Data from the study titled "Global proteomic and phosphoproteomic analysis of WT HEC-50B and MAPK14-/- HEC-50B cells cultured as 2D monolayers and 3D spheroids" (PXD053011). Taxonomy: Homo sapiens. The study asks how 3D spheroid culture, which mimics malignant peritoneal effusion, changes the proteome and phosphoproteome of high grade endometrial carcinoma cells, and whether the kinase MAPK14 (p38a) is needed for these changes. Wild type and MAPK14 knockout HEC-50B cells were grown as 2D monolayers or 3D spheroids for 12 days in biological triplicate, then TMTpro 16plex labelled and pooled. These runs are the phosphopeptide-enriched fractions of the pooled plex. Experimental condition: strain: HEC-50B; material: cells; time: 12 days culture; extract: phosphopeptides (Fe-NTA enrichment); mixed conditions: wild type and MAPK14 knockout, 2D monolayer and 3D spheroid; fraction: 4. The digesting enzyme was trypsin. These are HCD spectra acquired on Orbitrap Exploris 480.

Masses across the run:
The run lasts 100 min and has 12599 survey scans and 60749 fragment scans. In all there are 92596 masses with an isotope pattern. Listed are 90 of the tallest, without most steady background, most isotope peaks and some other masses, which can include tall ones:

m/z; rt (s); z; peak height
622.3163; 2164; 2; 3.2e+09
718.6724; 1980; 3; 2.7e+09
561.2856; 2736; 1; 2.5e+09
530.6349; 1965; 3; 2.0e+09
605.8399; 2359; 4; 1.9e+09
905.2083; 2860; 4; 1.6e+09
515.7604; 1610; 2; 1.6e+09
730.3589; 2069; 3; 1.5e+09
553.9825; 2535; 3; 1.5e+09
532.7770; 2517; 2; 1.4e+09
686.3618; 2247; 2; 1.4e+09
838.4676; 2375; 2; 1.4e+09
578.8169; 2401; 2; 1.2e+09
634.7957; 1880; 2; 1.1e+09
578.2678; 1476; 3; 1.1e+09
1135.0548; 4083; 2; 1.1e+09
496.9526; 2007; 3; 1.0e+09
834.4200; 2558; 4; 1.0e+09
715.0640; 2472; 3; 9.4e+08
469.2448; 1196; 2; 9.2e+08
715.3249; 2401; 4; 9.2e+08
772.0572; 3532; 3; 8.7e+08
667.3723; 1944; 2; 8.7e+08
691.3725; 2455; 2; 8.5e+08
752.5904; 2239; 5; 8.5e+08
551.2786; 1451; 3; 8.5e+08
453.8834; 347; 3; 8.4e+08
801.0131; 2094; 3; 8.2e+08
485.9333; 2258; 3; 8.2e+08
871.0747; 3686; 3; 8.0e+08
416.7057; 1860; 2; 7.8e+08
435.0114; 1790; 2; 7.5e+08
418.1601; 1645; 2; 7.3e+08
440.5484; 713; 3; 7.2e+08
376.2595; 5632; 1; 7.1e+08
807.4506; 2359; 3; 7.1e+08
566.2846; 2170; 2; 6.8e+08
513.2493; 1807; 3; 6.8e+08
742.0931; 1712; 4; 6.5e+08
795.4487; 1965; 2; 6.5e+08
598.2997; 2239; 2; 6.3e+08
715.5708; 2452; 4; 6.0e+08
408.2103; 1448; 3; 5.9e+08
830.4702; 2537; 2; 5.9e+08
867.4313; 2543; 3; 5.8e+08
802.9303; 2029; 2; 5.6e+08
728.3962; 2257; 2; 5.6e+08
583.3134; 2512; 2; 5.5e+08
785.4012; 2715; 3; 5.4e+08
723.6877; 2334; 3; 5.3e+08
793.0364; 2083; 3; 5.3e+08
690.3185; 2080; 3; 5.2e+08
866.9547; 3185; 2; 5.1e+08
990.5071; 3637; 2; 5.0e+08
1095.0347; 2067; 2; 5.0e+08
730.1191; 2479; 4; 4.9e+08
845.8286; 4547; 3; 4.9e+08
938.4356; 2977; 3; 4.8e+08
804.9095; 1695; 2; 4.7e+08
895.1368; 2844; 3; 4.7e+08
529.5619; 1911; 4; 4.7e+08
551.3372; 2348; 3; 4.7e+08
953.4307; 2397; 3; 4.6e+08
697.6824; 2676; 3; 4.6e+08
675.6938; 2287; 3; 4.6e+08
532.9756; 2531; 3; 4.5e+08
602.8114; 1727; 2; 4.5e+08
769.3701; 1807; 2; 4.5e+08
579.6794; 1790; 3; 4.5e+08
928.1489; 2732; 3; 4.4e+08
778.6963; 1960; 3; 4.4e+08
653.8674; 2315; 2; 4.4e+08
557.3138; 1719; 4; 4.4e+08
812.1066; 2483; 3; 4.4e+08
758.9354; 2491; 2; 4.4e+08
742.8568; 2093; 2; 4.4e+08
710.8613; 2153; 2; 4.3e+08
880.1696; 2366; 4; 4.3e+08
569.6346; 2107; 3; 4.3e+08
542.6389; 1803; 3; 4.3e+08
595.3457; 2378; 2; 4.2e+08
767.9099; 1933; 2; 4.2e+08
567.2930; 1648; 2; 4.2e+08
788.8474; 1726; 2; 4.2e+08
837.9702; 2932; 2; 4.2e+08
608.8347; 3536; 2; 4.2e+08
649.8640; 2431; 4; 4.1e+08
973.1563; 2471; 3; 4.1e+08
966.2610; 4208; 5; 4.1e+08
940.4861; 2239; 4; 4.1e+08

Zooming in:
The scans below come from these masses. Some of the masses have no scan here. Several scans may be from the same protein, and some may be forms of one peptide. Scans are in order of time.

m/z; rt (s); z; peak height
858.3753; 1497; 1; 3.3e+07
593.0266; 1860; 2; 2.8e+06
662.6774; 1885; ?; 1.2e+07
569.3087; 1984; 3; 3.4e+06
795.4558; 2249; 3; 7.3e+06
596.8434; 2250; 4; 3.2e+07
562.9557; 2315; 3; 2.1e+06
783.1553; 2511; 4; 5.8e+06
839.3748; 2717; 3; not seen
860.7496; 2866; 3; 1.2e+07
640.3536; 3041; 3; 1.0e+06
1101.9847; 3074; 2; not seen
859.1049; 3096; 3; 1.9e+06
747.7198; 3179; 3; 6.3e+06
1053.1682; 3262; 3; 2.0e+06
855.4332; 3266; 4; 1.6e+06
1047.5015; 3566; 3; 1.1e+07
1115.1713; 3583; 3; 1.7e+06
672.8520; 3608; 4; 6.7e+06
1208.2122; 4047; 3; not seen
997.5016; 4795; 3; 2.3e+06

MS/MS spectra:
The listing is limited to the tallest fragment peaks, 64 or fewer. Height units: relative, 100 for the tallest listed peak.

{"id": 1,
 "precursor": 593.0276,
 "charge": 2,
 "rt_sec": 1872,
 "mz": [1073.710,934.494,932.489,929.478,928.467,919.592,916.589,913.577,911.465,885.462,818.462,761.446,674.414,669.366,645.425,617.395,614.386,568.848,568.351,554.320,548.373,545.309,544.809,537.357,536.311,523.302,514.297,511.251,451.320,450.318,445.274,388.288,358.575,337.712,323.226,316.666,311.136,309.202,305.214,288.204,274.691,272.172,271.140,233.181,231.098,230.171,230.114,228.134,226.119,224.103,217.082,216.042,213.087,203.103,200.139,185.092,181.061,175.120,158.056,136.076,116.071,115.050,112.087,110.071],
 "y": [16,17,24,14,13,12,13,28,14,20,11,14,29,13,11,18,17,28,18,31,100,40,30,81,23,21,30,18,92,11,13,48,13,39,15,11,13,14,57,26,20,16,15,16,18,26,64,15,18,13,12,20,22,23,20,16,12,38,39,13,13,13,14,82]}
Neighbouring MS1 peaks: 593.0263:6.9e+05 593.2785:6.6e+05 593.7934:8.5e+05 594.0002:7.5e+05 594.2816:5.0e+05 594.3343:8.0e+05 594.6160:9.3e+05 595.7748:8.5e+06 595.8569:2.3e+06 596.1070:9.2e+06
Peak labels: no ion series assigned
Proposed peptide: none found

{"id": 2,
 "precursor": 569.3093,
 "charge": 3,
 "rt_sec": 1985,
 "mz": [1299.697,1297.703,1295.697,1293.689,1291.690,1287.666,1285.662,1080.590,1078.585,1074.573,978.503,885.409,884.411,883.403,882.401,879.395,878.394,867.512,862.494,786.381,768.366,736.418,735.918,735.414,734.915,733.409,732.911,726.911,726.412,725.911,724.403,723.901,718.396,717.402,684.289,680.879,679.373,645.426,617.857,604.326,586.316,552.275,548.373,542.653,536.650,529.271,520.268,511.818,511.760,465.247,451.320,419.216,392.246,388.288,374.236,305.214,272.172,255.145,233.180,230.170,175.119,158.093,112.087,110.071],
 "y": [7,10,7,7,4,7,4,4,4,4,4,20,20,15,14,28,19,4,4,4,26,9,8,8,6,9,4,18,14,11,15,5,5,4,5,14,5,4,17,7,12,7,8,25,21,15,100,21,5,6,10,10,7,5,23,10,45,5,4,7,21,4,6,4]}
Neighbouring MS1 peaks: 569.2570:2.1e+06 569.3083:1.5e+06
Peak labels: y1 (175.119), y6++ (511.818), y8++ (617.857), b3 (684.289), b5 (884.411), y1-NH3 (158.093), b3-H3PO4 (586.316), prec-H3PO4+++ (536.650), imm. R-NH3 (112.087), intact tag (305.214), b5 isotope (885.409)
Proposed peptide: (tmtpro)-S(ph)PDLSSQK(tmtpro)R
Certainty: toss-up
From: 1-phosphatidylinositol 3-phosphate 5-kinase (PIKFYVE, Q9Y2I7), if the peptide is right

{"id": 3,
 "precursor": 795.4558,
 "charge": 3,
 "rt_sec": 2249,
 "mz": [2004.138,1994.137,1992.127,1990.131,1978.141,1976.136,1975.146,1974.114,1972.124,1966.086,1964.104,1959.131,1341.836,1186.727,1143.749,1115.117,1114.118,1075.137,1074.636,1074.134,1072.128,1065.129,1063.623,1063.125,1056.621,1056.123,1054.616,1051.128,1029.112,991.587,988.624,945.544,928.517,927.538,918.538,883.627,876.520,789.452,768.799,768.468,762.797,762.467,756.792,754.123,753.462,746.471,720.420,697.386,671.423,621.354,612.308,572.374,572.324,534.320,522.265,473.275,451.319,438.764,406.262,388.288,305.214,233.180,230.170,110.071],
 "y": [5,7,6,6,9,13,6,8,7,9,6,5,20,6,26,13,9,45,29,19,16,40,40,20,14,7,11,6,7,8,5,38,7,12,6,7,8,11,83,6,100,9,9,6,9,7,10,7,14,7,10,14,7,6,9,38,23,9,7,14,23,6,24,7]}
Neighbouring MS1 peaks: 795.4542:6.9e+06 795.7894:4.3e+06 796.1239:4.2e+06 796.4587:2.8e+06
Peak labels: y1 (451.319), y2 (883.627), y4++ (572.374), y6 (1341.836), y6++ (671.423), b1 (406.262), b2 (534.320), b3 (621.354), b4 (720.420), b5 (876.520), b5++ (438.764), b6++ (522.265), b6-H3PO4 (945.544), b6-H3PO4++ (473.275), b8-H3PO4++ (572.324), b8-H2O++ (612.308), b11-H3PO4++ (918.538), prec-H3PO4+++ (762.797), prec-H2O+++ (789.452), intact tag (305.214)
Proposed peptide: (tmtpro)-TQSVRS(ph)PTPYK(tmtpro)K(tmtpro)
Certainty: near certain
From: 1-phosphatidylinositol 3-phosphate 5-kinase (PIKFYVE, Q9Y2I7)

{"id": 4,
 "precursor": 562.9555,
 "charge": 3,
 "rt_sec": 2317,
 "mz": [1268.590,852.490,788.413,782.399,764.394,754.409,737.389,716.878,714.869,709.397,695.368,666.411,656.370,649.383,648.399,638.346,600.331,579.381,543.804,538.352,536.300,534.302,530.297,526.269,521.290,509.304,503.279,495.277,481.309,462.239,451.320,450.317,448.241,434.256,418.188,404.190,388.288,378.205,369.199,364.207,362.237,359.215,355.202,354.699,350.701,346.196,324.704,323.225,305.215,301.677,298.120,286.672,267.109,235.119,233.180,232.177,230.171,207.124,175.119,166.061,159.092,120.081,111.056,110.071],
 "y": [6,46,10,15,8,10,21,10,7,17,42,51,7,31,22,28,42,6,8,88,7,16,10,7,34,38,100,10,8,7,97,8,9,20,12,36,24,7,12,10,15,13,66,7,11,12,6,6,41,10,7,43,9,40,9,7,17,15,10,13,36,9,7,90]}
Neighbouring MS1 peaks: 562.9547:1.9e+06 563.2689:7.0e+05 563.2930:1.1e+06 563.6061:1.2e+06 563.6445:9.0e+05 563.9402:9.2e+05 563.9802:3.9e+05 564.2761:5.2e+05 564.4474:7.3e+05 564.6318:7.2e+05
Peak labels: y1 (451.320), y2 (538.352), y3 (666.411), y4 (852.490), y5++ (495.277), y6++ (543.804), b1 (434.256), b4++ (418.188), y3-H2O (648.399), y3-NH3 (649.383), y3-H2O++ (324.704), b2-H3PO4 (503.279), b3-H3PO4 (600.331), b4-H3PO4 (737.389), b4-H3PO4++ (369.199), b5-H3PO4++ (462.239), b6-H3PO4++ (526.269), prec-H3PO4+++ (530.297), int(PH-CO) (207.124), int(PH) (235.119), imm. H (110.071), imm. W (159.092), intact tag (305.215)
Proposed peptide: (tmtpro)-ES(ph)PHWQSK(tmtpro)
Certainty: near certain
From: Protein PRRC2B (PRRC2B, Q5JSZ5)

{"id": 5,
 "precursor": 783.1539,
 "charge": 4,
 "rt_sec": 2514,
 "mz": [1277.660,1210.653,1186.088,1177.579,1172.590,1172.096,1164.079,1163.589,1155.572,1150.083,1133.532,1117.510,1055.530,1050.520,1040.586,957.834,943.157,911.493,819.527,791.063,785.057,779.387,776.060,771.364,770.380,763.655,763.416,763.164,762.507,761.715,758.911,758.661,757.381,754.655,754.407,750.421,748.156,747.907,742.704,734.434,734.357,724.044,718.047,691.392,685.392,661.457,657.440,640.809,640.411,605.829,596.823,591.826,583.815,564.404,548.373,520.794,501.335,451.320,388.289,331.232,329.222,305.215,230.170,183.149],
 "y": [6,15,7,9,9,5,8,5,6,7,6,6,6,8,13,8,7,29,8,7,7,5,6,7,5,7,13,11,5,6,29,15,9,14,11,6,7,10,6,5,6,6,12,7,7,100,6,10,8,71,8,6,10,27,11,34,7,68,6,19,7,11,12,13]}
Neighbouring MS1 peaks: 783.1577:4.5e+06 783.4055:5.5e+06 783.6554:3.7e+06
Peak labels: y1 (451.320), y2 (564.404), y3 (661.457), y3++ (331.232), y4 (762.507), y5 (819.527), y13++ (911.493), b2 (501.335), b3 (657.440), b3++ (329.222), b8 (1040.586), b8++ (520.794), b3-NH3 (640.411), b10-H3PO4 (1210.653), b10-H3PO4++ (605.829), b20-H3PO4++ (1186.088), prec-H3PO4++++ (758.661), intact tag (305.215), prec-H3PO4++++ isotope (758.911)
Proposed peptide: (tmtpro)-PVRPGGGDTS(ph)PRYESQQNGTPLK(tmtpro)
Certainty: very likely
From: Protein PRRC2B (PRRC2B, Q5JSZ5)

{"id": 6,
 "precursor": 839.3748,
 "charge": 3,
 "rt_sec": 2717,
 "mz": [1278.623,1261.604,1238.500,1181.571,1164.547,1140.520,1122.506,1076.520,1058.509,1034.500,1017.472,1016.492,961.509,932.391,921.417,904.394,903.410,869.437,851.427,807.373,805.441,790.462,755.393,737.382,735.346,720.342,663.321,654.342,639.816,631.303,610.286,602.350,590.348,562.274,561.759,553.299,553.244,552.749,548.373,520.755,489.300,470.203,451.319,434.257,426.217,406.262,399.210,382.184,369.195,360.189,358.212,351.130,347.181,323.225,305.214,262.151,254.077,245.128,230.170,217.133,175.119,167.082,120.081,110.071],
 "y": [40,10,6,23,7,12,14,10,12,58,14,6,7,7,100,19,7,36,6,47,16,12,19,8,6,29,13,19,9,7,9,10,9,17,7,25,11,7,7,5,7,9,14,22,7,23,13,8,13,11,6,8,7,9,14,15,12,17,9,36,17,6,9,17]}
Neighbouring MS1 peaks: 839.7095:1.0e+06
Peak labels: y1 (175.119), y2 (262.151), y3 (399.210), y4 (562.274), y5 (663.321), y6 (720.342), y7 (807.373), y8 (921.417), y9 (1034.500), y10 (1181.571), y11 (1278.623), y11++ (639.816), b1 (406.262), b2 (553.299), b3 (654.342), b4 (755.393), b5 (869.437), b8 (1238.500), y3-NH3 (382.184), y8-H2O (903.410), y8-NH3 (904.394), y9-H2O (1016.492), y9-NH3 (1017.472), y10-NH3 (1164.547), y11-NH3 (1261.604), y11-NH3++ (631.303), b2-CH4SO (489.300), b3-CH4SO (590.348), b4-H2O (737.382), b5-CH4SO (805.441), b5-H2O (851.427), b8-H3PO4 (1140.520), b18-H3PO4++ (1122.506), int(PF-CO) (217.133), int(PF) (245.128), int(PFL) (358.212), imm. H (110.071), imm. F (120.081), intact tag (305.214)
Proposed peptide: (tmtpro)-TM(ox)TTNSS(ph)DPFLNSGTYHSR
Certainty: likely
Close rivals: (tmtpro)-TM(ox)TTNS(ph)SDPFLNSGTYHSR, long shot
The doubt is over which residue is modified.
From: Transcriptional coactivator YAP1 (YAP1, P46937)

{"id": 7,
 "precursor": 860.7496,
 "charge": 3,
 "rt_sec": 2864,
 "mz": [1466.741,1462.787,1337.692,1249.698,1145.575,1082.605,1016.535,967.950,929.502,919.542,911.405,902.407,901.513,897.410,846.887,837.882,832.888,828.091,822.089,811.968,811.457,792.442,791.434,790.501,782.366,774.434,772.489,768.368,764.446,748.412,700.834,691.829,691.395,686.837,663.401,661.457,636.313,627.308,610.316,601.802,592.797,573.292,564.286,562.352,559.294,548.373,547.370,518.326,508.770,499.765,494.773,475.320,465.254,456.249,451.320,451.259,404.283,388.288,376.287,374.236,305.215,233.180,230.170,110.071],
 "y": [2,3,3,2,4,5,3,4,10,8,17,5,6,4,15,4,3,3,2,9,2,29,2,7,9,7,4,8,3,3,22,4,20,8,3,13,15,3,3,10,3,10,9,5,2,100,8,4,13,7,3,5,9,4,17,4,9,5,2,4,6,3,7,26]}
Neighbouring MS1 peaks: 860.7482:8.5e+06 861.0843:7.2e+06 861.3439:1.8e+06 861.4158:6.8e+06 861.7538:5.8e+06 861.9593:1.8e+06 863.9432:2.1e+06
Peak labels: y1 (451.320), y2 (548.373), y3 (661.457), y4 (790.501), y5 (919.542), y6 (1082.605), b1 (404.283), b2 (475.320), b3 (562.352), b4 (691.395), b5 (792.442), b6 (929.502), b6++ (465.254), b7 (1016.535), b7++ (508.770), b8 (1145.575), b8++ (573.292), b9++ (601.802), y4-H2O (772.489), y9-H3PO4 (1337.692), y10-H3PO4 (1466.741), b5-H2O (774.434), b6-H2O++ (456.249), b7-H2O++ (499.765), b8-H2O++ (564.286), b9-H2O++ (592.797), b10-H3PO4++ (636.313), b11-H3PO4++ (700.834), b12-H3PO4++ (782.366), b13-H3PO4++ (846.887), b14-H3PO4++ (911.405), b15-H3PO4++ (967.950), a1 (376.287), a4 (663.401), a5 (764.446), prec-H3PO4+++ (828.091), imm. H (110.071), intact tag (305.215)
Proposed peptide: (tmtpro)-VASETHSEGS(ph)EYEELPK(tmtpro)
Certainty: near certain
From: Protein PRRC2B (PRRC2B, Q5JSZ5)

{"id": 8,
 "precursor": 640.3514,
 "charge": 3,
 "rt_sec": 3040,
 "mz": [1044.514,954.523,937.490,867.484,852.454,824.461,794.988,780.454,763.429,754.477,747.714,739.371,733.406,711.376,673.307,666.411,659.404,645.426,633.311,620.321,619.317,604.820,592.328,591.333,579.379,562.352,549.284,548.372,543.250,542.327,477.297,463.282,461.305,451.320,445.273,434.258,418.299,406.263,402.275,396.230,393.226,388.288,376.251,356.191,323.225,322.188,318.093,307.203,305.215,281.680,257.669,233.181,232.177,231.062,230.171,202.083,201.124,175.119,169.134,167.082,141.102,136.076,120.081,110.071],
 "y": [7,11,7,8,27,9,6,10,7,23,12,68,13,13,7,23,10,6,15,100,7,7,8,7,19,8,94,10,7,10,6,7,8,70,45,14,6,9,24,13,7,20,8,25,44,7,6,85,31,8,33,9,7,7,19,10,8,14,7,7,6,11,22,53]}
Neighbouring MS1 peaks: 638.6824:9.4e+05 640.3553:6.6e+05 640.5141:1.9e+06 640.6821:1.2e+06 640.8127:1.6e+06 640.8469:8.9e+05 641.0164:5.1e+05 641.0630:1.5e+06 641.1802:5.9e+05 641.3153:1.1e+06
Peak labels: y1 (451.320), y2 (579.379), y3 (666.411), y4 (780.454), y5 (867.484), y6 (954.523), b1 (376.251), b2 (543.250), b4 (739.371), b5 (852.454), y2-NH3 (562.352), y2-NH3++ (281.680), y4-NH3 (763.429), y6-NH3 (937.490), b2-H3PO4 (445.273), b3-H3PO4 (542.327), b5-H3PO4 (754.477), a4 (711.376), a5 (824.461), intact tag (305.215)
Proposed peptide: (tmtpro)-AS(ph)PVLLSSNSQK(tmtpro)
Certainty: near certain
From: ETS domain-containing protein Elk-3 (ELK3, P41970)

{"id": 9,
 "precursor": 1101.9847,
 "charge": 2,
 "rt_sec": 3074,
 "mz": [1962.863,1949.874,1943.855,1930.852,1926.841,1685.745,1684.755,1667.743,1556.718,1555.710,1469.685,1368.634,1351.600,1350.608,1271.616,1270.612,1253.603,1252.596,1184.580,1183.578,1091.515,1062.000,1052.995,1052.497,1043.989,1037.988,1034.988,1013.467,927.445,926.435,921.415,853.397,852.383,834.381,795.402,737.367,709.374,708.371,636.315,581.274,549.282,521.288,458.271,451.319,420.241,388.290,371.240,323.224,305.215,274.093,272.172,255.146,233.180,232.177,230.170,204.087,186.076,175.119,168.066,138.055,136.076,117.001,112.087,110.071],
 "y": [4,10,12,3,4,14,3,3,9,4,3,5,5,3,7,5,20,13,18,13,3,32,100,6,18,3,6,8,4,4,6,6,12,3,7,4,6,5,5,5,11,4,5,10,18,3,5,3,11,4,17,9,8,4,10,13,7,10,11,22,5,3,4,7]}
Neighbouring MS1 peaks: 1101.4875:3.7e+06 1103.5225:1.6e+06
Peak labels: y1 (175.119), y2 (272.172), y3 (371.240), y4 (458.271), y6 (708.371), y7 (795.402), y8 (926.435), y9 (1013.467), y11 (1183.578), b1 (420.241), b2 (549.282), b3 (636.315), b4 (737.367), b5 (852.383), y2-NH3 (255.146), y12-H3PO4 (1252.596), y15-H3PO4 (1555.710), y16-H3PO4 (1684.755), b5-H2O (834.381), b6-H3PO4 (921.415), b8-H3PO4 (1091.515), a2 (521.288), prec-H3PO4++ (1052.497), imm. R-NH3 (112.087), imm. Y (136.076), intact tag (305.215), y6 isotope (709.374), y8 isotope (927.445), prec-H3PO4++ isotope (1052.995), y11 isotope (1184.580), y12-H3PO4 isotope (1253.603), y15-H3PO4 isotope (1556.718), y16-H3PO4 isotope (1685.745)
Proposed peptide: (tmtpro)-DESTDS(ph)GLSMSSYSVPR picked at isotope +1
Certainty: near certain
From: Transcriptional coactivator YAP1 (YAP1, P46937)

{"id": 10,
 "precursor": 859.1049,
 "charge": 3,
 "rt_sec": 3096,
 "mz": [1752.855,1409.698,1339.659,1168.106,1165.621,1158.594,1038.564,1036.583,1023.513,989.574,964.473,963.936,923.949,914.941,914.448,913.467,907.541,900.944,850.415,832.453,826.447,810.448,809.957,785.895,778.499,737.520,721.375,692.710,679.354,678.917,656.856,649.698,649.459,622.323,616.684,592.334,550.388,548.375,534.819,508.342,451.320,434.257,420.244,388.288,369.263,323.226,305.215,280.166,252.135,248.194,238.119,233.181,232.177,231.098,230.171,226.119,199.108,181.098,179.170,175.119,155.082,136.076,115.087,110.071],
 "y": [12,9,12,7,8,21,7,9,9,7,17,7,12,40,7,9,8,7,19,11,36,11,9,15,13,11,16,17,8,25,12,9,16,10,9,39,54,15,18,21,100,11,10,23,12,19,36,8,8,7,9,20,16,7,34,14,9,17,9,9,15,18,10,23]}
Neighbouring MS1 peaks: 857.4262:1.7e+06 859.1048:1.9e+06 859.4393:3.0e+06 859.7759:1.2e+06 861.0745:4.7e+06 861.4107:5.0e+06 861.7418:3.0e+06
Peak labels: y1 (451.320), y2 (550.388), y3 (649.459), y4 (778.499), y5 (907.541), y6 (1036.583), y7 (1165.621), y9 (1409.698), b1 (737.520), b1++ (369.263), b10++ (963.936), b4-H3PO4++ (534.819), b5-H3PO4++ (592.334), b6-H3PO4++ (656.856), b7-H3PO4++ (721.375), b8-H3PO4++ (785.895), b9-H3PO4++ (850.415), b10-H3PO4++ (914.941), b11-H3PO4++ (964.473), prec-H3PO4+++ (826.447), intact tag (305.215)
Proposed peptide: (tmtpro)-K(tmtpro)FS(ph)DDEEEEEVVK(tmtpro)
Certainty: near certain
From: Protein PRRC2B (PRRC2B, Q5JSZ5)

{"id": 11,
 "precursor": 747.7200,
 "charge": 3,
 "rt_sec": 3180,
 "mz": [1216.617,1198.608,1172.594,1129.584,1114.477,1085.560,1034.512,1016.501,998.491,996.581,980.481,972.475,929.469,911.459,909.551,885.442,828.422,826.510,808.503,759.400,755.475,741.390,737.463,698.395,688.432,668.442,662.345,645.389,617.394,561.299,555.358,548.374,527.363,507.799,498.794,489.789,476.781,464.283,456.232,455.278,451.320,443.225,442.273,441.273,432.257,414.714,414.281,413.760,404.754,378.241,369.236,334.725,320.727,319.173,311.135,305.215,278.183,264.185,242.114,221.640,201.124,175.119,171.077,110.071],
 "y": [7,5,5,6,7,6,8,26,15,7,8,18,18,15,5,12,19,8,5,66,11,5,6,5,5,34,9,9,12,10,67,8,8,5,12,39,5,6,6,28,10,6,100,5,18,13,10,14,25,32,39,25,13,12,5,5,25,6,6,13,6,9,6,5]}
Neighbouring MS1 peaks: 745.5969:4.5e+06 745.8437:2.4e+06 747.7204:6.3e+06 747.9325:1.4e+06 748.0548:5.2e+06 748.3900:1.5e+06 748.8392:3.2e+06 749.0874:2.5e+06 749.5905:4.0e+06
Peak labels: y1 (175.119), y3 (319.173), y4 (432.257), y5 (561.299), y6 (662.345), y7 (759.400), y10 (1114.477), b1 (442.273), b1++ (221.640), b2 (555.358), b2++ (278.183), b3 (668.442), b3++ (334.725), b4 (755.475), b4++ (378.241), b5 (826.510), b5++ (413.760), b6++ (464.283), b7++ (507.799), y7-H2O (741.390), y8-H3PO4 (828.422), y8-H3PO4++ (414.714), y9-H3PO4 (929.469), y10-H3PO4 (1016.501), y11-H3PO4 (1129.584), y12-H3PO4 (1216.617), b4-H2O (737.463), b4-H2O++ (369.236), b5-H2O (808.503), b5-H2O++ (404.754), b6-H2O (909.551), b6-H2O++ (455.278), b7-H2O (996.581), b7-H2O++ (498.794), a1 (414.281), a2 (527.363), int(IS) (201.124), imm. H (110.071), intact tag (305.215)
Proposed peptide: (tmtpro)-HIISATSLSTS(ph)PTELGSR
Certainty: near certain
From: Protein PRRC2B (PRRC2B, Q5JSZ5)

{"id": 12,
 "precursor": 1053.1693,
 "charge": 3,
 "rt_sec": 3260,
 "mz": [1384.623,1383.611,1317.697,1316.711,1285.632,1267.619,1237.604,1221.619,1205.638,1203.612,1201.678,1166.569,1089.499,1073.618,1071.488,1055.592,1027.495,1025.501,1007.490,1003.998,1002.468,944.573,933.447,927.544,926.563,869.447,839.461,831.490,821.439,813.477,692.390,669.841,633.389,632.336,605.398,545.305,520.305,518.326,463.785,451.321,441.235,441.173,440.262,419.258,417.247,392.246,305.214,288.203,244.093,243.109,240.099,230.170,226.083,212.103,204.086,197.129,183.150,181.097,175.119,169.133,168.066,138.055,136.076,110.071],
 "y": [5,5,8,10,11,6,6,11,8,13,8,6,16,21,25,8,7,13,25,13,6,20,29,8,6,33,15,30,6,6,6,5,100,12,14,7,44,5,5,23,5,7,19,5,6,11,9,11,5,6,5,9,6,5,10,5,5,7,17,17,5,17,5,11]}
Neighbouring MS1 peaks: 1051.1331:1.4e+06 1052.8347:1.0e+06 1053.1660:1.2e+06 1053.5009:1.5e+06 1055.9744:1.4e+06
Peak labels: y1 (175.119), y2 (288.203), y3 (417.247), y4 (545.305), y5 (632.336), y8 (933.447), b1 (392.246), b2 (520.305), b3 (633.389), b5 (831.490), b6 (944.573), b7 (1073.618), b8 (1201.678), b9 (1316.711), y8-CH4SO (869.447), y9-H3PO4 (1002.468), y10-H3PO4 (1089.499), y12-H3PO4 (1285.632), b5-H2O (813.477), b6-H2O (926.563), b6-NH3 (927.544), a3 (605.398), int(PV-CO) (169.133), int(PV) (197.129), int(NP) (212.103), int(QN) (243.109), int(QD) (244.093), int(PTLE) (441.235), intact tag (305.214)
Proposed peptide: (tmtpro)-SQLPTLEQDGGTQNPVSS(ph)PGM(ox)SQELR picked at isotope +1
Certainty: very likely
From: Transcriptional coactivator YAP1 (YAP1, P46937)

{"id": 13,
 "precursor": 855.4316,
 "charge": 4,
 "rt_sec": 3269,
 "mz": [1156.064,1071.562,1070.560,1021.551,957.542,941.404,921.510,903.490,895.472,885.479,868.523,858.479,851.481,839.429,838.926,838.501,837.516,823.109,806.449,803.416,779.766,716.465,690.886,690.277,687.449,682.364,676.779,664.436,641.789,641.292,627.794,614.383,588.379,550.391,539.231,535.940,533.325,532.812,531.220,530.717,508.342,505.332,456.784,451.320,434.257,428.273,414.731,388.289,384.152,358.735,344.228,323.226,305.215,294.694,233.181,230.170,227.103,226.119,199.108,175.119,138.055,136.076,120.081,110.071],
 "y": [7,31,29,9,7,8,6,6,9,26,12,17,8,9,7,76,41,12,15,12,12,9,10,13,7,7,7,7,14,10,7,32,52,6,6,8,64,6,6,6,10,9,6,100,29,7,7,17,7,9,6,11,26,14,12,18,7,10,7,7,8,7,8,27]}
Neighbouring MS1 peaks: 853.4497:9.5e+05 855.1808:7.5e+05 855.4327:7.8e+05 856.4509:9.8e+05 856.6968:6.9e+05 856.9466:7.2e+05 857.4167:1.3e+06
Peak labels: y1 (451.320), y2 (588.379), y2++ (294.694), y3 (687.449), y3++ (344.228), y5++ (428.273), y6++ (456.784), y10++ (690.886), b1 (434.257), b2 (533.325), b5 (903.490), y10-NH3++ (682.364), b5-H2O (885.479), b10-H3PO4++ (851.481), a2 (505.332), int(PQ) (226.119), imm. H (110.071), intact tag (305.215)
Proposed peptide: (tmtpro)-EVPWSPS(ph)AEK(tmtpro)AS(ph)PQENGPAVHK(tmtpro) picked at isotope +1
Certainty: toss-up
Close rivals: (tmtpro)-EVPWS(ph)PSAEK(tmtpro)AS(ph)PQENGPAVHK(tmtpro) picked at isotope +1, long shot; (tmtpro)-EVPWSPS(ph)AEK(tmtpro)AS(ph)PQEN(deam)GPAVHK(tmtpro), long shot
From: Protein PRRC2B (PRRC2B, Q5JSZ5)

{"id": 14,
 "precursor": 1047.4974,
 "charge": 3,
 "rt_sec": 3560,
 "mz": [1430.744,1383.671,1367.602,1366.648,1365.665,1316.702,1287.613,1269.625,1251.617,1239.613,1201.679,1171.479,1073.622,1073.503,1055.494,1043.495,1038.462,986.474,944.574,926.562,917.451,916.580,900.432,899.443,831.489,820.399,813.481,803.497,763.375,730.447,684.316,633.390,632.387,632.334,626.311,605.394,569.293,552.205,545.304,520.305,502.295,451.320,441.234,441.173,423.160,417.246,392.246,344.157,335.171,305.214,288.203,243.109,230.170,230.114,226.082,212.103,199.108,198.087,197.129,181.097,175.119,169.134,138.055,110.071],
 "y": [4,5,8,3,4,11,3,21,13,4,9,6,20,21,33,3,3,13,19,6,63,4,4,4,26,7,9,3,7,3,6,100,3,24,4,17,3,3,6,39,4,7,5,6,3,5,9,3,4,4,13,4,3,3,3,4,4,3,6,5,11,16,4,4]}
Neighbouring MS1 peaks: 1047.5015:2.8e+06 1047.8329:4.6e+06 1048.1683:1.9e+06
Peak labels: y1 (175.119), y2 (288.203), y3 (417.246), y4 (545.304), y5 (632.334), y6 (763.375), y7 (820.399), y8 (917.451), y10 (1171.479), y12 (1367.602), b1 (392.246), b2 (520.305), b3 (633.390), b4 (730.447), b5 (831.489), b6 (944.574), b7 (1073.622), b8 (1201.679), b9 (1316.702), b11 (1430.744), y8-H2O (899.443), y8-NH3 (900.432), y9-H3PO4 (986.474), y10-H3PO4 (1073.503), y12-H3PO4 (1269.625), y13-H3PO4 (1383.671), b2-H2O (502.295), b5-H2O (813.481), b6-H2O (926.562), a3 (605.394), a5 (803.497), a6 (916.580), int(PV-CO) (169.134), int(PT-H2O) (181.097), int(PV) (197.129), int(PT) (199.108), int(NP) (212.103), int(TQ) (230.114), int(QN) (243.109), int(TQN) (344.157), int(PTLE) (441.234), int(PTLEQ) (569.293), int(PTLEQD) (684.316), intact tag (305.214)
Proposed peptide: (tmtpro)-SQLPTLEQDGGTQNPVSS(ph)PGMSQELR
Certainty: near certain
From: Transcriptional coactivator YAP1 (YAP1, P46937)

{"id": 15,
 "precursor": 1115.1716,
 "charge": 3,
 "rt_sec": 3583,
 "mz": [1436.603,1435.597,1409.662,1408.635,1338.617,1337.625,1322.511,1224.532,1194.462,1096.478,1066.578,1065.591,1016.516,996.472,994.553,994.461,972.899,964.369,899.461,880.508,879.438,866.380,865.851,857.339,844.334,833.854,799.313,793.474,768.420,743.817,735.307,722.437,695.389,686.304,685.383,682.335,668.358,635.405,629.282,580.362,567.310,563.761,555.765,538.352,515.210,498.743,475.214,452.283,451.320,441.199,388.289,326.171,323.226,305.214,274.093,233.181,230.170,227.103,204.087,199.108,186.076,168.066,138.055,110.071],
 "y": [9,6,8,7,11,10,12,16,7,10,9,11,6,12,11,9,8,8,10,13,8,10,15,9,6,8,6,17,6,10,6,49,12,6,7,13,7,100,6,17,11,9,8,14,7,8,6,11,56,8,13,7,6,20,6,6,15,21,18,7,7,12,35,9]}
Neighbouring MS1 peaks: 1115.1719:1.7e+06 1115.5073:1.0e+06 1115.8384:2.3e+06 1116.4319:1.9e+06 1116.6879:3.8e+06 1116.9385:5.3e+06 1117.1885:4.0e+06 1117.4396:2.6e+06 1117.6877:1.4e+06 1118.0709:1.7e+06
Peak labels: y1 (451.320), y2 (538.352), y3 (635.405), y4 (722.437), y5 (793.474), y6 (880.508), y7 (994.553), y8 (1065.591), b1 (452.283), b2 (567.310), b3 (682.335), b5 (964.369), b7 (1194.462), b8 (1322.511), b9 (1435.597), b5-H3PO4 (866.380), b7-H3PO4 (1096.478), b8-H3PO4 (1224.532), b9-H3PO4 (1337.625), intact tag (305.214), b9-H3PO4 isotope (1338.617), b9 isotope (1436.603)
Proposed peptide: (tmtpro)-FDDS(ph)DTEQIAEEGDDNLANSASPSK(tmtpro)
Certainty: very likely
Close rivals: (tmtpro)-FDDSDT(ph)EQIAEEGDDNLANSASPSK(tmtpro), long shot
The doubt is over which residue is modified.
From: 1-phosphatidylinositol 3-phosphate 5-kinase (PIKFYVE, Q9Y2I7)

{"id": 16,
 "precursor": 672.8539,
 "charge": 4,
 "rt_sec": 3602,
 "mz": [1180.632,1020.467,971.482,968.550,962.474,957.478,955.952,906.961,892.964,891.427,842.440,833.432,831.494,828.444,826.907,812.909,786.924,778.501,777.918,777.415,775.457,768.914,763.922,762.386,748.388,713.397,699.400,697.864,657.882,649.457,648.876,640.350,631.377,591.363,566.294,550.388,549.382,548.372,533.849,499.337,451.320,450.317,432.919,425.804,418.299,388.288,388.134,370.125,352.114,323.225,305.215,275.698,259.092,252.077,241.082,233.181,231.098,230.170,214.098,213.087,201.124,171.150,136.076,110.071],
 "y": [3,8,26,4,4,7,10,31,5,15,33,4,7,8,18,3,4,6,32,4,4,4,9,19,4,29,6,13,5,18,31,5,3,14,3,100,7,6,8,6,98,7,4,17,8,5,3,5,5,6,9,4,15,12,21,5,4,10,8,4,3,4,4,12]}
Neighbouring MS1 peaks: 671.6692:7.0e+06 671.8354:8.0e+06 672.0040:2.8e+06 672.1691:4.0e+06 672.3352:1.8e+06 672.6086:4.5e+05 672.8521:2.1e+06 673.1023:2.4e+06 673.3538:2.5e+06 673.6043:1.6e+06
Against scan 10, the neutral mass is about 113.09 Da heavier. The peaks in common include scan 10's y1, y2, y3 and y4. Shifted by that mass, divided by the ion's charge: scan 10's b1++ to 425.804 (b2++ here), b10++ to 1020.467 (b11++ here).
Peak labels: y1 (451.320), y2 (550.388), y2++ (275.698), y3 (649.457), y4 (778.501), b1 (418.299), b2++ (425.804), b3++ (499.337), b5++ (640.350), b6++ (697.864), b7++ (762.386), b8++ (826.907), b9++ (891.427), b10++ (955.952), b11++ (1020.467), b4-H3PO4++ (533.849), b5-H3PO4++ (591.363), b6-H3PO4++ (648.876), b7-H3PO4++ (713.397), b8-H3PO4++ (777.918), b9-H3PO4++ (842.440), b10-H3PO4++ (906.961), b11-H3PO4++ (971.482), int(EE-CO) (231.098), int(EE-H2O) (241.082), int(EE) (259.092), int(EEE-H2O) (370.125), int(EEE) (388.134), intact tag (305.215)
Proposed peptide: (tmtpro)-LK(tmtpro)FS(ph)DDEEEEEVVK(tmtpro)
Certainty: near certain
From: Protein PRRC2B (PRRC2B, Q5JSZ5)

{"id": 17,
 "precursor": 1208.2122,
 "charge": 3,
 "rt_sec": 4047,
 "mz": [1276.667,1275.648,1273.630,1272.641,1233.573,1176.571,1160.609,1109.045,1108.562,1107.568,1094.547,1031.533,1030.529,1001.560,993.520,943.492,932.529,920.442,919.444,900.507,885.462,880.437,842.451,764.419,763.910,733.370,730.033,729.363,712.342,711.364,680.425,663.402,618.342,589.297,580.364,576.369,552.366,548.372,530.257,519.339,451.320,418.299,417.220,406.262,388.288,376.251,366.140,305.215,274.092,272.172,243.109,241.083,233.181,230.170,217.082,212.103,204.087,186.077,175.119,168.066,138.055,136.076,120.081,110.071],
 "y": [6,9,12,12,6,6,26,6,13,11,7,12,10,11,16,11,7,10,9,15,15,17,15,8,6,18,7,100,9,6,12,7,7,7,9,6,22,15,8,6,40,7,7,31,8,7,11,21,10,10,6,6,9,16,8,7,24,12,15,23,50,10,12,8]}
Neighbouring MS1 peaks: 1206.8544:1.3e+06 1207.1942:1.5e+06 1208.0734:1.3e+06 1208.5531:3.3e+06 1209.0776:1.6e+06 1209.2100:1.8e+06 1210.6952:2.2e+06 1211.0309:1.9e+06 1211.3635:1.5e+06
Peak labels: y1 (175.119), y3 (417.220), y6 (729.363), y7 (842.451), y8 (943.492), y9 (1030.529), b1 (406.262), b3 (618.342), b4 (733.370), b5 (880.437), b6 (993.520), b7 (1107.568), y6-NH3 (712.342), b9-H3PO4 (1275.648), imm. F (120.081), intact tag (305.215), y9 isotope (1031.533), b7 isotope (1108.562)
Proposed peptide: (tmtpro)-TPDDFLNS(ph)VDEMDTGDTINQSTLPSQQNR
Certainty: very likely
Close rivals: (tmtpro)-TPDDFLNSVDEMDT(ph)GDTINQSTLPSQQNR, long shot; (tmtpro)-TPDDFLNSVDEMDTGDT(ph)INQSTLPSQQNR, long shot
The doubt is over which residue is modified.
From: Transcriptional coactivator YAP1 (YAP1, P46937)

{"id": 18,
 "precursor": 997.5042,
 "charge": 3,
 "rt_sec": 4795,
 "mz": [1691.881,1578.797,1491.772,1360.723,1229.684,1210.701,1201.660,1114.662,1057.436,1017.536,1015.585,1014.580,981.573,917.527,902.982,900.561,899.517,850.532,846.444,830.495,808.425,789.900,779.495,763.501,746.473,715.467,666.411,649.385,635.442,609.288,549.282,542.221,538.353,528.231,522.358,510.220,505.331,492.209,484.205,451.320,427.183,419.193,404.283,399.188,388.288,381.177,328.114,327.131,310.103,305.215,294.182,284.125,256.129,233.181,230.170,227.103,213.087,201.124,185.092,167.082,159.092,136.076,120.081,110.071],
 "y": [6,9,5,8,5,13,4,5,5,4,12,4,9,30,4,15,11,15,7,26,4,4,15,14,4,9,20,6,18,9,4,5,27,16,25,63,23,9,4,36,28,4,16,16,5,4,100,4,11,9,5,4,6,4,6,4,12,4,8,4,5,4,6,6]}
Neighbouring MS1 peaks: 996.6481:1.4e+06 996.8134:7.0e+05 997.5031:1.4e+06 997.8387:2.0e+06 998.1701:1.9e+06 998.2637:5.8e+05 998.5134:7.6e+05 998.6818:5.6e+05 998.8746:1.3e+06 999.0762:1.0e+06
Peak labels: y1 (451.320), y2 (538.353), y3 (666.411), y4 (779.495), y5 (850.532), y6 (981.573), y8 (1201.660), b1 (404.283), b2 (505.331), b4 (715.467), b5 (830.495), b6 (917.527), b7 (1014.580), b9 (1210.701), y3-NH3 (649.385), b6-H2O (899.517), int(PEG) (284.125), int(PPV) (294.182), imm. Y (136.076), imm. W (159.092), intact tag (305.215)
Proposed peptide: (tmtpro)-VTPIDSPPVWS(ph)PEGYMALQSK(tmtpro)
Certainty: very likely
From: Protein PRRC2B (PRRC2B, Q5JSZ5)

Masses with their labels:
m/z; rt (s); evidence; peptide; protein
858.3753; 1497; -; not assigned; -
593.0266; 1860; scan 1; not assigned; -
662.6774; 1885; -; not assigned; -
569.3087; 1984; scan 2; (tmtpro)-S(ph)PDLSSQK(tmtpro)R (only a guess); PIKFYVE, if the peptide is right
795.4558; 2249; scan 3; (tmtpro)-TQSVRS(ph)PTPYK(tmtpro)K(tmtpro); PIKFYVE
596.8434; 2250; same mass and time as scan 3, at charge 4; (tmtpro)-TQSVRS(ph)PTPYK(tmtpro)K(tmtpro); PIKFYVE
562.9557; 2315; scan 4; (tmtpro)-ES(ph)PHWQSK(tmtpro); PRRC2B
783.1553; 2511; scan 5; (tmtpro)-PVRPGGGDTS(ph)PRYESQQNGTPLK(tmtpro); PRRC2B
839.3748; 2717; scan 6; (tmtpro)-TM(ox)TTNSS(ph)DPFLNSGTYHSR (site uncertain); YAP1
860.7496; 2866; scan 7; (tmtpro)-VASETHSEGS(ph)EYEELPK(tmtpro); PRRC2B
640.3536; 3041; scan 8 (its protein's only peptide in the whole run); (tmtpro)-AS(ph)PVLLSSNSQK(tmtpro); ELK3 (rests on one peptide)
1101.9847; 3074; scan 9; (tmtpro)-DESTDS(ph)GLSMSSYSVPR picked at isotope +1; YAP1
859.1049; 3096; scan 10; (tmtpro)-K(tmtpro)FS(ph)DDEEEEEVVK(tmtpro); PRRC2B
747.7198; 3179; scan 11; (tmtpro)-HIISATSLSTS(ph)PTELGSR; PRRC2B
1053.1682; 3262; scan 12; (tmtpro)-SQLPTLEQDGGTQNPVSS(ph)PGM(ox)SQELR picked at isotope +1; YAP1
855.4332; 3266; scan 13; (tmtpro)-EVPWSPS(ph)AEK(tmtpro)AS(ph)PQENGPAVHK(tmtpro) picked at isotope +1 (modification uncertain); PRRC2B
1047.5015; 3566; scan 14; (tmtpro)-SQLPTLEQDGGTQNPVSS(ph)PGMSQELR; YAP1
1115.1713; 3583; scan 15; (tmtpro)-FDDS(ph)DTEQIAEEGDDNLANSASPSK(tmtpro) (site uncertain); PIKFYVE
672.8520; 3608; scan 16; (tmtpro)-LK(tmtpro)FS(ph)DDEEEEEVVK(tmtpro); PRRC2B
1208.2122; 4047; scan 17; (tmtpro)-TPDDFLNS(ph)VDEMDTGDTINQSTLPSQQNR (site uncertain); YAP1
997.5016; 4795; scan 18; (tmtpro)-VTPIDSPPVWS(ph)PEGYMALQSK(tmtpro); PRRC2B

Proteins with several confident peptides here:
- Scans 3 and 15: 2 peptides of 1-phosphatidylinositol 3-phosphate 5-kinase (PIKFYVE, Q9Y2I7). These scans cover residues 83-94 and 472-496 of its 2098 residues. Scan 2 may belong here too.
- Scans 4, 5, 7, 10, 11, 13, 16 and 18: 8 peptides of Protein PRRC2B (PRRC2B, Q5JSZ5). These scans cover residues 216-233, 385-398, 552-573, 735-755, 1130-1146, 1223-1230 and 1444-1466 of its 2229 residues.
- Scans 6, 9, 12, 14 and 17: 4 peptides of Transcriptional coactivator YAP1 (YAP1, P46937). These scans cover residues 350-440 of its 504 residues.